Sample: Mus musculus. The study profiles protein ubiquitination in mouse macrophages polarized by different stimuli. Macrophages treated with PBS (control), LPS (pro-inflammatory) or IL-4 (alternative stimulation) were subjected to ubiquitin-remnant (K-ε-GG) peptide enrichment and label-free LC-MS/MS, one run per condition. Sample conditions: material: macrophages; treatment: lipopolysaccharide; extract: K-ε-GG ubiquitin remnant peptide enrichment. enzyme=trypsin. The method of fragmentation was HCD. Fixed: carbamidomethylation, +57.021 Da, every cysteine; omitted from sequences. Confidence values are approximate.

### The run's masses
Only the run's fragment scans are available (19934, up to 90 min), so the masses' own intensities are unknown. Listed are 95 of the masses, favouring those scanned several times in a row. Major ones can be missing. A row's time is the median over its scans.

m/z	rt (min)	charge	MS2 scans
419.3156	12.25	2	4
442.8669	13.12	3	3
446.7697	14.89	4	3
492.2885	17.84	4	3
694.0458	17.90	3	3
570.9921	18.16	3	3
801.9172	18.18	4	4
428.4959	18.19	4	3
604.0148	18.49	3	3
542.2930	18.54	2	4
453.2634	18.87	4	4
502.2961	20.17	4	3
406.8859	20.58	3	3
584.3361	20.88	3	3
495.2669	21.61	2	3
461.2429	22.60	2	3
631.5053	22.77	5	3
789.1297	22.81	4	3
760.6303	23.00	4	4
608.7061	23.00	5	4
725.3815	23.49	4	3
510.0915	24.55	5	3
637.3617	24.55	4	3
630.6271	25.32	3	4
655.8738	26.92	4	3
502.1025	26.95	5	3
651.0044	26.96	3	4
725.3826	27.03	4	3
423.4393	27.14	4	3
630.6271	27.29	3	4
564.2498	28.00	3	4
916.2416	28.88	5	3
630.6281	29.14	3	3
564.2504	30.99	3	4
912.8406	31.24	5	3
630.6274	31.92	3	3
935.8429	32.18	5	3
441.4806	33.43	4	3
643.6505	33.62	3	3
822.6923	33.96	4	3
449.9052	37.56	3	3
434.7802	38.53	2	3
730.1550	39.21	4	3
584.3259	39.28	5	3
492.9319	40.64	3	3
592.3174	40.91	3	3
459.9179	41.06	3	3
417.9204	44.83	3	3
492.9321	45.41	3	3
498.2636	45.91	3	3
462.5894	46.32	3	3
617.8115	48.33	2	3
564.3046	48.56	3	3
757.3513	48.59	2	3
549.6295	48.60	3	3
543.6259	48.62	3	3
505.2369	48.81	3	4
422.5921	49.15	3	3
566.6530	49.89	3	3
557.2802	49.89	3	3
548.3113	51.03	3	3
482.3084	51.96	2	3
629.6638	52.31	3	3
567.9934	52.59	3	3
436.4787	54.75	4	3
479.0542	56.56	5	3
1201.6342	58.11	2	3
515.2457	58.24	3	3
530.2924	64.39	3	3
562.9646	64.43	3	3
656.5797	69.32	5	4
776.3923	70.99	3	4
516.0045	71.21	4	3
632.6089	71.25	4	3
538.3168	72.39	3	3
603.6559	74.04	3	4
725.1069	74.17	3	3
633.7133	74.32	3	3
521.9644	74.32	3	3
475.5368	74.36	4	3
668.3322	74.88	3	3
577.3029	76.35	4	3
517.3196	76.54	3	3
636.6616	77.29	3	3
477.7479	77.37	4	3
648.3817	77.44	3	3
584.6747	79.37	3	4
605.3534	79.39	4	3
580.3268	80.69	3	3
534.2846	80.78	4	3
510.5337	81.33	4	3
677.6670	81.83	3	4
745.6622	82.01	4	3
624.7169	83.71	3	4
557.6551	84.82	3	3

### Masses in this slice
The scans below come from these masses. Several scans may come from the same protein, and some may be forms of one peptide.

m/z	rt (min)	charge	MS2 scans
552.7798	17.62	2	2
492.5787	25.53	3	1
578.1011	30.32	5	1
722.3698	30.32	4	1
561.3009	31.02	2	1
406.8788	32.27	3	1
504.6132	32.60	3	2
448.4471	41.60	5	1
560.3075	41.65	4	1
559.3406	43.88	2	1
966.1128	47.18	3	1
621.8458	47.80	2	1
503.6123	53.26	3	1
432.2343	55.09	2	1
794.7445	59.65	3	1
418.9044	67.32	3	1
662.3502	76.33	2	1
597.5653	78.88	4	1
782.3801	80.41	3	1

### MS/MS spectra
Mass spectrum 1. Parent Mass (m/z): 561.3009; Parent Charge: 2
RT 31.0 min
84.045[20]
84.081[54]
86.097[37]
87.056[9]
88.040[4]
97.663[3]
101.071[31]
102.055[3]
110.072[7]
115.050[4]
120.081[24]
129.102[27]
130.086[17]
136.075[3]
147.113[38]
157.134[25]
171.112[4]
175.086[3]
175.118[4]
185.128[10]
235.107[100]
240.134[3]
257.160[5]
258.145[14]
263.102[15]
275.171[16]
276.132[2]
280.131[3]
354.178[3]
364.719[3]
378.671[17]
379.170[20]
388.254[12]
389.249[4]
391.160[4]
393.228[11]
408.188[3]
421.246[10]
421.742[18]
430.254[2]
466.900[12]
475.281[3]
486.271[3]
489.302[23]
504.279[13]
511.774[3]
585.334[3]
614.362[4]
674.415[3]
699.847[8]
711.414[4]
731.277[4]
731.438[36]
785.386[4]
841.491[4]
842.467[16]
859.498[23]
What it could be:
  DFQK[GG]TLQK (confident, 99%)
From: Dedicator of cytokinesis protein 8 (Dock8, Q8C147)
Peak identities:
  84.045 imm. Q-NH3
  84.081 imm. K-NH3
  86.097 imm. L/I
  88.040 a1
  101.071 imm. Q
  120.081 imm. F
  129.102 y1-H2O
  130.086 y1-NH3
  147.113 y1
  235.107 a2
  257.160 y2-H2O
  258.145 y2-NH3
  263.102 b2
  275.171 y2
  276.132 FQ internal
  388.254 y3
  391.160 b3
  421.246 y6-H2O^2
  421.742 y6-NH3^2
  430.254 y6^2
  489.302 y4
  585.334 QK[GG]TL internal
  731.438 y5
  841.491 y6-H2O
  842.467 y6-NH3
  859.498 y6

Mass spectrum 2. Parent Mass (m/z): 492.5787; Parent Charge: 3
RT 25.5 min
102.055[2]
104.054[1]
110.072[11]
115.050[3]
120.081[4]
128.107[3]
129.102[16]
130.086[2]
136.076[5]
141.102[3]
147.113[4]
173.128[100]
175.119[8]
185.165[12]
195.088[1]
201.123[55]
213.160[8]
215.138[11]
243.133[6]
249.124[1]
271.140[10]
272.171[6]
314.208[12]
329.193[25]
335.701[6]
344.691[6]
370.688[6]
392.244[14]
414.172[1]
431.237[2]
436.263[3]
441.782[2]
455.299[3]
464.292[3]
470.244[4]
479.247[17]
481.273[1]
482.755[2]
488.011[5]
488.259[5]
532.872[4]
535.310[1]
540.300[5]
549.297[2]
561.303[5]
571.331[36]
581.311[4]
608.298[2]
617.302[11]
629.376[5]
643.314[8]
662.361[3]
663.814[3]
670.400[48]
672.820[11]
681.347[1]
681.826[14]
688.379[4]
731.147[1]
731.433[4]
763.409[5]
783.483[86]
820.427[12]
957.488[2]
What it could be:
  IEFEHGTTSGK[GG]R (confident, 99%)
From: Fas apoptotic inhibitory molecule 1 (Faim, Q9WUD8)
Peak identities:
  102.055 imm. E
  110.072 imm. H
  120.081 imm. F
  175.119 y1
  215.138 a2
  243.133 b2
  470.244 y8-H2O^2
  479.247 y8^2
  561.303 y4
  608.298 y10-H2O^2
  617.302 y10^2
  662.361 y5
  672.820 y11-H2O^2
  681.826 y11^2
  763.409 y6
  820.427 y7
  957.488 y8

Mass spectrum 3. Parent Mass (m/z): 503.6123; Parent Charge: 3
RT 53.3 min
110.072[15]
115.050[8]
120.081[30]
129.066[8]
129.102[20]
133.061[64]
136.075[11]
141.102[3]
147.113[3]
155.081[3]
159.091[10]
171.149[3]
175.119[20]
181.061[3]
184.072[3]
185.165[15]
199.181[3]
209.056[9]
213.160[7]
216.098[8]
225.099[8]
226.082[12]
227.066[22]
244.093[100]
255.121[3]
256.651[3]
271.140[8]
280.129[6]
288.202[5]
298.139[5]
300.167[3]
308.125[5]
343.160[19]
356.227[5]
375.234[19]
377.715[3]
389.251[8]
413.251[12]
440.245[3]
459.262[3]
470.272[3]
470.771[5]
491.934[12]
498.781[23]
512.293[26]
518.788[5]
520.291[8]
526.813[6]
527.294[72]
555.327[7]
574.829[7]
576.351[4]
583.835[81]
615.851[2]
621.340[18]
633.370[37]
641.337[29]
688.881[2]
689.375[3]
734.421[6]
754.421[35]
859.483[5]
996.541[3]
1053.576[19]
What it could be:
  DQVLGK[GG]LEHSLR (confident, 99%)
From: TNF receptor-associated factor 1 (Traf1, P39428)
Peak identities:
  110.072 imm. H
  175.119 y1
  185.165 VL-CO internal
  213.160 VL internal
  216.098 a2
  225.099 HS internal
  226.082 b2-H2O
  227.066 b2-NH3
  244.093 b2
  256.651 y4^2
  288.202 y2
  300.167 GK[GG] internal
  343.160 b3
  356.227 K[GG]L internal
  375.234 y3
  377.715 y6^2
  413.251 LGK[GG] internal
  498.781 y7^2
  512.293 y4
  527.294 y8^2
  574.829 y9-H2O^2
  583.835 y9^2
  633.370 y10^2
  641.337 y5
  688.881 y11-NH3^2
  754.421 y6
  1053.576 y8

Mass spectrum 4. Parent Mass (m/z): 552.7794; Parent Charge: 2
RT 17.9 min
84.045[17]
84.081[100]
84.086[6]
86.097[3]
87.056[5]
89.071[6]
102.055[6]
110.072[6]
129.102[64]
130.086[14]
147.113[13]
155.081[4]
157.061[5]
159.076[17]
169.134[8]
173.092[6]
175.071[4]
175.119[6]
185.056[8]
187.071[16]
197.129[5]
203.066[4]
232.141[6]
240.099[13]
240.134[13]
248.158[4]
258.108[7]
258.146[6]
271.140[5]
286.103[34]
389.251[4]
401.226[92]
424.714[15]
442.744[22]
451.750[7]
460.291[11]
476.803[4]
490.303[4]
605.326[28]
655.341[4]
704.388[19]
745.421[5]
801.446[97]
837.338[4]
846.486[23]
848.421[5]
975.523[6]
What it could be:
  DSTPVDK[GG]TK (confident, 99%)
From: Dedicator of cytokinesis protein 8 (Dock8, Q8C147)
Peak identities:
  84.081 imm. K-NH3
  129.102 y1-H2O
  130.086 y1-NH3
  147.113 y1
  169.134 PV-CO internal
  175.071 a2
  185.056 b2-H2O
  197.129 PV internal
  203.066 b2
  248.158 y2
  286.103 b3-H2O
  401.226 y6^2
  442.744 y7-H2O^2
  451.750 y7^2
  490.303 y3
  605.326 y4
  655.341 PVDK[GG]T internal
  704.388 y5
  801.446 y6

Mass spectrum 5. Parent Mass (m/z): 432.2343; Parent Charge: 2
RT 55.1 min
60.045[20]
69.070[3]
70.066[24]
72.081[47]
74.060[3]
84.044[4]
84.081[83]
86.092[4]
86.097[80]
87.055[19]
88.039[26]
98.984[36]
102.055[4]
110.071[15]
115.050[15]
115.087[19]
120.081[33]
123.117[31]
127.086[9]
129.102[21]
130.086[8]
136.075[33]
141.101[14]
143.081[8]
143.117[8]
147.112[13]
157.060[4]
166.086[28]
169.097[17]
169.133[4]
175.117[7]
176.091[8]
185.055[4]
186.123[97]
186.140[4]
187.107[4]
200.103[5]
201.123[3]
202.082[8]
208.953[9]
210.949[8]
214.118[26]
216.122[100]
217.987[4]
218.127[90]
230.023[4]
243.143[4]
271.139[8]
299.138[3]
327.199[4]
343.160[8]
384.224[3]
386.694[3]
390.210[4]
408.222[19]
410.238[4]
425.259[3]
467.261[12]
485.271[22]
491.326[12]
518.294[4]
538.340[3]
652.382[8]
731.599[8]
What it could be: unidentified

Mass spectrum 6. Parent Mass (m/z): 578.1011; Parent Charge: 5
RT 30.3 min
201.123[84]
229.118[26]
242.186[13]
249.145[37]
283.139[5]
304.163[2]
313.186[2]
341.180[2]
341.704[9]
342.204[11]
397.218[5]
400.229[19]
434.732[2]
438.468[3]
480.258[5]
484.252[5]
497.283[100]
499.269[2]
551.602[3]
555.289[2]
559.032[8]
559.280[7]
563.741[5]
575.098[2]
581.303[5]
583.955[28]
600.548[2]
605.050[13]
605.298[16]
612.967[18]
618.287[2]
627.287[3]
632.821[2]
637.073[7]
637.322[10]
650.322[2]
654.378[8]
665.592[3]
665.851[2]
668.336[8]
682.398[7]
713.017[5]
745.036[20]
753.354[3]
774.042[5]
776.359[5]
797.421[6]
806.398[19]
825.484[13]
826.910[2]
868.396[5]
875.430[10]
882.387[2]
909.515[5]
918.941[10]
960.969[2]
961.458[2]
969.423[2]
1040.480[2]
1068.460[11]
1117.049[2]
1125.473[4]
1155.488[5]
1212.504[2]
What it could be:
  DILKPSPGK[GG]SPGTRPEDEADGKPPQR (probable, 95%)
From: Sodium- and chloride-dependent taurine transporter (Slc6a6, O35316)
Peak identities:
  201.123 a2
  229.118 b2
  242.186 LK internal
  249.145 y4^2
  313.186 KPS internal
  341.704 y6^2
  342.204 b3
  397.218 PGK[GG] internal
  400.229 y3
  434.732 y8^2
  480.258 y4-NH3
  484.252 SPGK[GG] internal
  497.283 y4
  551.602 y15^3
  581.303 PSPGK[GG] internal
  583.955 y16^3
  612.967 y17^3
  654.378 b6
  668.336 PSPGK[GG]S internal
  682.398 y6
  745.036 y20^3
  774.042 y21^3
  797.421 y7
  806.398 y22^3
  826.910 y15^2
  875.430 y16^2
  918.941 y17^2
  1117.049 y20^2

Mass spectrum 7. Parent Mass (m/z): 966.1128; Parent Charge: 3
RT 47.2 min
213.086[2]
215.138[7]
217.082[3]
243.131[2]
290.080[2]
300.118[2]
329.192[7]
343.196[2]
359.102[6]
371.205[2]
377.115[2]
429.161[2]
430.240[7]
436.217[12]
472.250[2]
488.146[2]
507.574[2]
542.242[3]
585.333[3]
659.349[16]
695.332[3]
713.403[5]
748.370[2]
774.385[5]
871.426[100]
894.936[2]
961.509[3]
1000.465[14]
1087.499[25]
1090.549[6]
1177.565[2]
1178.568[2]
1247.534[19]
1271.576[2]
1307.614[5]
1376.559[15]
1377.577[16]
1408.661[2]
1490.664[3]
What it could be:
  TLQK[GG]QTFESETLECSEPDTQTGPR (confident, 99%)
From: Dedicator of cytokinesis protein 8 (Dock8, Q8C147)
Peak identities:
  213.086 PD internal
  215.138 b2
  217.082 ES internal
  243.131 LE internal
  290.080 EC internal
  329.192 y3
  343.196 b3
  371.205 QK[GG] internal
  429.161 SEPD internal
  430.240 y4
  436.217 y8^2
  472.250 b7-H2O^2
  585.333 b4
  659.349 y6
  695.332 b11-H2O^2
  871.426 y8
  961.509 b7
  1000.465 y9
  1087.499 y10
  1090.549 b8
  1247.534 y11
  1376.559 y12

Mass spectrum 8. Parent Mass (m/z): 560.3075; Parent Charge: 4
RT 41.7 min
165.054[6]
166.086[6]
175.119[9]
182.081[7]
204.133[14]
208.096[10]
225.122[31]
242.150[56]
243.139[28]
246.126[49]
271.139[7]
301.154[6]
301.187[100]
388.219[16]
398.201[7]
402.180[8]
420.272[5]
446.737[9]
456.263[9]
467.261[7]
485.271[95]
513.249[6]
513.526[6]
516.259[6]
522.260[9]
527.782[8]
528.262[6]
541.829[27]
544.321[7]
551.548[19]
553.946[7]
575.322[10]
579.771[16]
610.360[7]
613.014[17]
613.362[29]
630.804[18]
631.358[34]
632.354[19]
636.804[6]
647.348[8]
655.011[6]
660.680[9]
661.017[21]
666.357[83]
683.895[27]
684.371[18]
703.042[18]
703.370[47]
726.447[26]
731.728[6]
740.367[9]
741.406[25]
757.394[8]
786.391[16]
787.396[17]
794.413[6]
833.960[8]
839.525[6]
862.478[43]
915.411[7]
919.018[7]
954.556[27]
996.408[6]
What it could be:
  LQCLK[GG]DFHKDILKPSPGK (confident, 99%)
From: Sodium- and chloride-dependent taurine transporter (Slc6a6, O35316)
Peak identities:
  204.133 y2
  225.122 b2-NH3
  242.150 b2
  243.139 y5^2
  301.187 y3
  388.219 y4
  402.180 b3
  420.272 y8^2
  456.263 y12^3
  467.261 y5-H2O
  485.271 y5
  516.259 CLK[GG] internal
  541.829 y10^2
  575.322 y14^3
  610.360 y11^2
  613.014 y15^3
  613.362 y6
  666.357 y16^3
  683.895 y12^2
  726.447 y7
  740.367 b5-NH3
  741.406 y13^2
  757.394 b5
  839.525 y8
  862.478 y14^2
  919.018 y15^2
  954.556 y9

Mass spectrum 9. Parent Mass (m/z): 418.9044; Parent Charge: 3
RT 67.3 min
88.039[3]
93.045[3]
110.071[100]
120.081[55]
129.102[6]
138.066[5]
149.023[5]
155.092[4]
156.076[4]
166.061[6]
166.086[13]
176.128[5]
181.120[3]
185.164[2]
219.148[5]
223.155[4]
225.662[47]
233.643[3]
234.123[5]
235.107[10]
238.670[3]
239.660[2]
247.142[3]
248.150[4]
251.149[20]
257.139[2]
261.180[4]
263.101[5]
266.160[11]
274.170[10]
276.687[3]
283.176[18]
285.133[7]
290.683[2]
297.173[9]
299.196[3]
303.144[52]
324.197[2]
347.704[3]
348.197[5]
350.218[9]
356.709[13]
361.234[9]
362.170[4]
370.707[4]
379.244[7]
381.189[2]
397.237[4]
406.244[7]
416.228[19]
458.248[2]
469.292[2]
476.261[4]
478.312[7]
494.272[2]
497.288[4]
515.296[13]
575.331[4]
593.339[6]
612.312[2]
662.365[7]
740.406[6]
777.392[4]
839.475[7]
What it could be:
  HKLVDFVIHF (confident, 99%)
From: Actin-related protein 2/3 complex subunit 4 (Arpc4, P59999)
Peak identities:
  88.039 imm. D
  110.071 imm. H
  120.081 imm. F
  166.086 y1
  181.120 b3-H2O^2
  219.148 FV-CO internal
  223.155 IH-CO internal
  235.107 DF-CO internal
  239.660 b4^2
  247.142 FV internal
  248.150 b2-H2O
  251.149 IH internal
  263.101 DF internal
  266.160 b2
  285.133 y2-H2O
  297.173 b5^2
  303.144 y2
  350.218 VIH internal
  361.234 b3-H2O
  362.170 VDF internal
  370.707 b6^2
  379.244 b3
  416.228 y3
  478.312 b4
  497.288 y4-H2O
  515.296 y4
  575.331 b5-H2O
  593.339 b5
  662.365 y5
  740.406 b6
  777.392 y6
  839.475 b7

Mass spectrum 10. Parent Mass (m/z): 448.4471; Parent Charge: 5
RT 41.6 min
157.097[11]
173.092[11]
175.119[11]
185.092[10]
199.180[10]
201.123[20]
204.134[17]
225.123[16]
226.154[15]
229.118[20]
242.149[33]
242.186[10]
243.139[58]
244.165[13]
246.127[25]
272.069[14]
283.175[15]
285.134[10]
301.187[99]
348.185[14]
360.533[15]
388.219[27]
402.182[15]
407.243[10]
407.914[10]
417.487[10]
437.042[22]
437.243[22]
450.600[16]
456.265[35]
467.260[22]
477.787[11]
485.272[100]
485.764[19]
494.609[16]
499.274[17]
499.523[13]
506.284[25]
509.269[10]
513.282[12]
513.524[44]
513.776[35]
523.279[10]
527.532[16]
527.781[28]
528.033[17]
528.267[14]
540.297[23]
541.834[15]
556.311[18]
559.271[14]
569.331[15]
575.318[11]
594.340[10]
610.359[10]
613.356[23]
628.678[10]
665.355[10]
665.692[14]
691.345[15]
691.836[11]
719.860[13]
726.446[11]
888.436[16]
Same neutral mass as scan 8, at another charge and at about the same time. Recurring here: scan 8's y4, y5, y5^2, y7, y10^2, y11^2, y12^3 and y14^3.
What it could be:
  LQCLK[GG]DFHKDILKPSPGK (probable, 95%)
From: Sodium- and chloride-dependent taurine transporter (Slc6a6, O35316)
Peak identities:
  157.097 PS-CO internal
  185.092 PS internal
  201.123 DI-CO internal
  204.134 y2
  225.123 b2-NH3
  226.154 KP internal
  229.118 DI internal
  242.149 b2
  242.186 LK internal
  243.139 y5^2
  283.175 y3-H2O
  285.134 FH internal
  301.187 y3
  388.219 y4
  402.182 b3
  407.243 y11^3
  456.265 y12^3
  467.260 y5-H2O
  477.787 y9^2
  485.272 y5
  494.609 y13^3
  541.834 y10^2
  575.318 y14^3
  610.359 y11^2
  691.345 b10-H2O^2
  691.836 b10-NH3^2
  726.446 y7

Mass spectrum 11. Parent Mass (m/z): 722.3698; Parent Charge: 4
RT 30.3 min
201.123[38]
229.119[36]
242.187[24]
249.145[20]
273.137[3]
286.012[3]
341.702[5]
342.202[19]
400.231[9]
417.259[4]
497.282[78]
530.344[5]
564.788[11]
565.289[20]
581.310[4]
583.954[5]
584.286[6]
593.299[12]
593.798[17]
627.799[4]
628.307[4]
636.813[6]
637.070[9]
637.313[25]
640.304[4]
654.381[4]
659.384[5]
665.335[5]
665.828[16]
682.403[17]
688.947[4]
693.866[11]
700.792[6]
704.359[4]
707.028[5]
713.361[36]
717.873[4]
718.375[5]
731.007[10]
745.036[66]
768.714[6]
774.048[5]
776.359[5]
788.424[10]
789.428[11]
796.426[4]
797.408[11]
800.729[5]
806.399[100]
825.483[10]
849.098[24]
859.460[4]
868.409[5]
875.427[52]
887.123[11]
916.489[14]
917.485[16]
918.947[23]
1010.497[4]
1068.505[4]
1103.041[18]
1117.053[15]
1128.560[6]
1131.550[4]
The same neutral mass as scan 6, at another charge and at about the same time. Recurring here: that scan's y6^2, y16^2, y16^3, y17^2, y20^2, y20^3, y21^3 and y22^3.
What it could be:
  DILKPSPGK[GG]SPGTRPEDEADGKPPQR (probable, 90%)
From: Sodium- and chloride-dependent taurine transporter (Slc6a6, O35316)
Peak identities:
  201.123 a2
  229.119 b2
  242.187 LK internal
  249.145 y4^2
  341.702 y6^2
  342.202 b3
  400.231 y3
  497.282 y4
  583.954 y16^3
  584.286 y16^3 13C
  637.070 y23^4
  654.381 b6
  682.403 y6
  717.873 p-H2O^4
  745.036 y20^3
  774.048 y21^3
  797.408 b22^3
  806.399 y22^3
  849.098 y23^3
  875.427 y16^2
  918.947 y17^2
  1103.041 b20^2
  1117.053 y20^2
  1131.550 b21^2

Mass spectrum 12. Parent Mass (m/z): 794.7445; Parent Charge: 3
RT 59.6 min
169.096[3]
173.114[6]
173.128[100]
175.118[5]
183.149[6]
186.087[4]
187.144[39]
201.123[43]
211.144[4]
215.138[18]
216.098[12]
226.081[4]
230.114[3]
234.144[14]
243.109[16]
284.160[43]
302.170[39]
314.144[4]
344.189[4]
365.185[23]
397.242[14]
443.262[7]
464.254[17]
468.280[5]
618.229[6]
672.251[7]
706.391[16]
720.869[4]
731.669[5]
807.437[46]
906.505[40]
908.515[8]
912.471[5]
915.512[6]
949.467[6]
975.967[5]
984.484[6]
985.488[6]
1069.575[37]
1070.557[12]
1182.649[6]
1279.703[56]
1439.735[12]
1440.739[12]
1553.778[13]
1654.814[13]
What it could be:
  SITIANQTNCPLYVTK[GG]VMSK (confident, 99%)
From: Dihydropyrimidinase-related protein 2 (Dpysl2, O08553)
Peak identities:
  173.128 a2
  183.149 PL-CO internal
  186.087 AN internal
  187.144 IT-CO internal
  201.123 b2
  211.144 PL internal
  215.138 IT internal
  216.098 TN internal
  230.114 QT internal
  234.144 y2
  243.109 NQ internal
  284.160 b3-H2O
  302.170 b3
  314.144 ANQ internal
  344.189 TK[GG] internal
  365.185 y3
  397.242 b4-H2O
  443.262 VTK[GG] internal
  464.254 y4
  468.280 b5-H2O
  706.391 y5
  807.437 y6
  906.505 y7
  975.967 y16-NH3^2
  984.484 y16^2
  1069.575 y8
  1182.649 y9
  1279.703 y10
  1439.735 y11
  1440.739 y11 13C
  1553.778 y12
  1654.814 y13

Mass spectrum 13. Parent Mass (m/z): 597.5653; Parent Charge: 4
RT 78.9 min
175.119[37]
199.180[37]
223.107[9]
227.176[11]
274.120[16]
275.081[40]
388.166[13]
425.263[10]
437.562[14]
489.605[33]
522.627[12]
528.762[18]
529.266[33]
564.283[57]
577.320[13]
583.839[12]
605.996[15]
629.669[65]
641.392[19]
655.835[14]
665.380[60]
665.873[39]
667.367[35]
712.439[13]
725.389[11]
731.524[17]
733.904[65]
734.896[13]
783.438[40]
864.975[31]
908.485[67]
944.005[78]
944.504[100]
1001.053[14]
What it could be:
  NCLLASYVHYVFRLPELHR (confident, 99%)
From: Dedicator of cytokinesis protein 8 (Dock8, Q8C147)
Peak identities:
  175.119 y1
  199.180 LL-CO internal
  227.176 LL internal
  274.120 CL internal
  275.081 b2
  388.166 b3
  425.263 y3
  489.605 y11^3
  522.627 y12^3
  583.839 y9^2
  605.996 y14^3
  629.669 y15^3
  665.380 y10^2
  667.367 y16^3
  725.389 y11-NH3^2
  733.904 y11^2
  783.438 y12^2
  864.975 y13^2
  908.485 y14^2
  944.005 y15^2
  944.504 y15^2 13C

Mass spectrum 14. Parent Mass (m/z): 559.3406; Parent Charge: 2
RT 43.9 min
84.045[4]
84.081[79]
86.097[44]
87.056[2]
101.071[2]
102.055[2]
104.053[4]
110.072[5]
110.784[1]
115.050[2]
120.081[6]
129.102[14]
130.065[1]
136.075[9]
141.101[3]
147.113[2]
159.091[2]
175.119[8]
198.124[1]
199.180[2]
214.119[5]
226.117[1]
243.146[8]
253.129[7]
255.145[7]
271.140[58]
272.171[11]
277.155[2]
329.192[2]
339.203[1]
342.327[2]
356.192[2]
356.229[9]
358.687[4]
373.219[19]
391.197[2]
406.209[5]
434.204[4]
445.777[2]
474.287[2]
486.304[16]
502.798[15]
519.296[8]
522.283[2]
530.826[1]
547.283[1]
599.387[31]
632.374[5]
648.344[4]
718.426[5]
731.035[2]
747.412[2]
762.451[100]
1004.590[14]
What it could be:
  IK[GG]YLITPR (confident, 99%)
From: Sodium- and chloride-dependent taurine transporter (Slc6a6, O35316)
Peak identities:
  86.097 imm. L/I
  136.075 imm. Y
  175.119 y1
  255.145 y2-NH3
  272.171 y2
  277.155 YL internal
  339.203 b2-NH3
  356.192 y3-NH3
  356.229 b2
  373.219 y3
  406.209 K[GG]Y internal
  486.304 y4
  502.798 y7^2
  519.296 b3
  599.387 y5
  632.374 b4
  762.451 y6
  1004.590 y7

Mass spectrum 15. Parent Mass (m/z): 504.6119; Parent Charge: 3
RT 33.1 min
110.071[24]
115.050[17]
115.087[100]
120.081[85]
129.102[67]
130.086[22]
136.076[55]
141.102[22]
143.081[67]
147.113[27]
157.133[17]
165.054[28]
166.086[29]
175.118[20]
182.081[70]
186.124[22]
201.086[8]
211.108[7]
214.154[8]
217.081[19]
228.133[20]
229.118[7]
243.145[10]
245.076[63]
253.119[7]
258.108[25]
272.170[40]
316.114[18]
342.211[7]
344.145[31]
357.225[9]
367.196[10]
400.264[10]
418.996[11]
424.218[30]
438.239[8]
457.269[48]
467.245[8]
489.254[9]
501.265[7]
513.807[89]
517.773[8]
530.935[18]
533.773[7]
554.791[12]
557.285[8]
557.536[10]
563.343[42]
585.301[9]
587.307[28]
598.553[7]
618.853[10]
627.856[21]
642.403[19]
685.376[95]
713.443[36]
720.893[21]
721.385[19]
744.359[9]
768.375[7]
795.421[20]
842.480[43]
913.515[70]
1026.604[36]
What it could be:
  AADEVLAEAK[GG]KPR (probable, 90%)
  AADEVLAEAKK[GG]PR (unlikely, 10%)
Too few site-determining ions to place the modification firmly.
From: Parafibromin (Cdc73, Q8JZM7)
Peak identities (best match):
  115.087 a2
  143.081 b2
  175.118 y1
  201.086 AE internal
  211.108 EV-H2O internal
  217.081 DE-CO internal
  229.118 EV internal
  245.076 DE internal
  258.108 b3
  272.170 y2
  316.114 ADE internal
  344.145 DEV internal
  357.225 y5^2
  400.264 y3
  457.269 y7^2
  513.807 y8^2
  563.343 y9^2
  618.853 y10-H2O^2
  627.856 y10^2
  642.403 y4
  685.376 y11^2
  713.443 y5
  720.893 y12^2
  842.480 y6
  913.515 y7
  1026.604 y8

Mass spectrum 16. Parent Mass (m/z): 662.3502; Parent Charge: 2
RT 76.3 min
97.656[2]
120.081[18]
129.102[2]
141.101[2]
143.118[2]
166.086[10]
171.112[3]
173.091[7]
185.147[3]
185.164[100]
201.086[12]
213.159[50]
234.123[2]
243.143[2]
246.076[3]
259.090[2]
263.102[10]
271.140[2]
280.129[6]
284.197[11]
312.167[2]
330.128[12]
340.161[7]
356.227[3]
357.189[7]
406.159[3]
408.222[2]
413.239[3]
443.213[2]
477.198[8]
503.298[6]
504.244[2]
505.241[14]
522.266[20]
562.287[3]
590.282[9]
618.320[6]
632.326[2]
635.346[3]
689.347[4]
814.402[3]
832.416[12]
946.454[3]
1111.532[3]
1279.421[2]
What it could be:
  IVAEEFLK[GG]NF (confident, 99%)
From: Actin-related protein 2/3 complex subunit 4 (Arpc4, P59999)
Peak identities:
  120.081 imm. F
  143.118 VA-CO internal
  166.086 y1
  171.112 VA internal
  173.091 AE-CO internal
  185.164 a2
  201.086 AE internal
  213.159 b2
  259.090 EE internal
  263.102 y2-NH3
  280.129 y2
  284.197 b3
  330.128 AEE internal
  356.227 LK[GG] internal
  357.189 K[GG]N internal
  406.159 EEF internal
  413.239 b4
  477.198 AEEF internal
  503.298 FLK[GG] internal
  505.241 y3-NH3
  522.266 y3
  618.320 y4-NH3
  635.346 y4
  689.347 b6
  1111.532 y8

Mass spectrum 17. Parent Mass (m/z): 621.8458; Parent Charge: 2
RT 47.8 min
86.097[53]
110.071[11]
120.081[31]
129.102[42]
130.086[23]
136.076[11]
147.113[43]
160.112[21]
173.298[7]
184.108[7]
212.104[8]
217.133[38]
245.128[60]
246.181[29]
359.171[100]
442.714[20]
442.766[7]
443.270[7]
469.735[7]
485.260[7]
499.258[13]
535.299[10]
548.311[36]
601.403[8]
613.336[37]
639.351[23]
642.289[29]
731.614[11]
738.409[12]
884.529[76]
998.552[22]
What it could be: not identified

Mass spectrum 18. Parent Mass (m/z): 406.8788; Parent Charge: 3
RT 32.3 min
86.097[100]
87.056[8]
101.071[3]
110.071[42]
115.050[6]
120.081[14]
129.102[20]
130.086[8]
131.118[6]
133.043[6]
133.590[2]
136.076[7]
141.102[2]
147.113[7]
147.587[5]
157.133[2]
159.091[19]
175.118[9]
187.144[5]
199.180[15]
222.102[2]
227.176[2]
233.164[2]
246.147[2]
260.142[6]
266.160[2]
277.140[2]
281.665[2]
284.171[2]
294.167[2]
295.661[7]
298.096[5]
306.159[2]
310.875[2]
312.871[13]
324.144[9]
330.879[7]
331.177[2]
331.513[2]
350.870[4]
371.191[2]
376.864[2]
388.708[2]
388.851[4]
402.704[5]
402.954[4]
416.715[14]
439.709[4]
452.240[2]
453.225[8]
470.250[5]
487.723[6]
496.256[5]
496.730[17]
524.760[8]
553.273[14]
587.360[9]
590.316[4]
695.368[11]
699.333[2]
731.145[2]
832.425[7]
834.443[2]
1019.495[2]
What it could be:
  ILCHK[GG]FMR (confident, 99%)
From: Actin-related protein 2/3 complex subunit 4 (Arpc4, P59999)
Peak identities:
  86.097 imm. L/I
  110.071 imm. H
  120.081 imm. F
  133.043 imm. C(cam)
  175.118 y1
  199.180 a2
  227.176 b2
  298.096 CH internal
  306.159 y2
  416.715 y5^2
  453.225 y3
  496.730 y6^2
  553.273 y7^2
  695.368 y4
  832.425 y5

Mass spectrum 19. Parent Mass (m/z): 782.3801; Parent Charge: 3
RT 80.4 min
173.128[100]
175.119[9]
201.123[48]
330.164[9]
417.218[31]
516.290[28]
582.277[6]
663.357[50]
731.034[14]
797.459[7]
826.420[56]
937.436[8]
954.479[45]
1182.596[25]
What it could be:
  SLETCSIEK[GG]DIQYFVNQR via the M+1 peak (confident, 99%)
From: Proline-serine-threonine phosphatase-interacting protein 2 (Pstpip2, Q99M15)
Peak identities:
  173.128 a2
  175.119 y1
  201.123 b2
  330.164 b3
  417.218 y3
  516.290 y4
  663.357 y5
  826.420 y6
  954.479 y7
  1182.596 y9

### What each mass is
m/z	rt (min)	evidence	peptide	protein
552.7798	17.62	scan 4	DSTPVDK[GG]TK	Dock8
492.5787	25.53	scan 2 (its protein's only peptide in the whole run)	IEFEHGTTSGK[GG]R	Faim (rests on one peptide)
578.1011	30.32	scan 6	DILKPSPGK[GG]SPGTRPEDEADGKPPQR	Slc6a6
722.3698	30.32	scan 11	DILKPSPGK[GG]SPGTRPEDEADGKPPQR	Slc6a6
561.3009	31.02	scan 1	DFQK[GG]TLQK	Dock8
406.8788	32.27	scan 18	ILCHK[GG]FMR	Arpc4
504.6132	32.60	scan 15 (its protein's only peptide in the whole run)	AADEVLAEAK[GG]KPR (site uncertain)	Cdc73 (rests on one peptide)
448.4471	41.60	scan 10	LQCLK[GG]DFHKDILKPSPGK	Slc6a6
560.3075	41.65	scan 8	LQCLK[GG]DFHKDILKPSPGK	Slc6a6
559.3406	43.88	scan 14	IK[GG]YLITPR	Slc6a6
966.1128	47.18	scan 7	TLQK[GG]QTFESETLECSEPDTQTGPR	Dock8
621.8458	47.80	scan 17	no label	-
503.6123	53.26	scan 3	DQVLGK[GG]LEHSLR	Traf1
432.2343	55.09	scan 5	no label	-
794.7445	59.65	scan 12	SITIANQTNCPLYVTK[GG]VMSK	Dpysl2
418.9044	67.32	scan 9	HKLVDFVIHF	Arpc4
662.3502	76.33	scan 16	IVAEEFLK[GG]NF	Arpc4
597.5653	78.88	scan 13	NCLLASYVHYVFRLPELHR	Dock8
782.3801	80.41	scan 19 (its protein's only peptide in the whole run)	SLETCSIEK[GG]DIQYFVNQR via the M+1 peak	Pstpip2 (rests on one peptide)

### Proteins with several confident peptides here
- Scans 1, 4, 7 and 13: 4 peptides of Dedicator of cytokinesis protein 8 (Dock8, Q8C147). These scans cover residues 153-180, 846-864 and 1848-1856 of its 2100 residues.
- Scans 6, 8, 10, 11 and 14: 3 peptides of Sodium- and chloride-dependent taurine transporter (Slc6a6, O35316). These scans cover residues 7-41 and 576-583 of its 621 residues.
- Scans 9, 16 and 18: 3 peptides of Actin-related protein 2/3 complex subunit 4 (Arpc4, P59999). These scans cover residues 85-92, 129-138 and 159-168 of its 168 residues.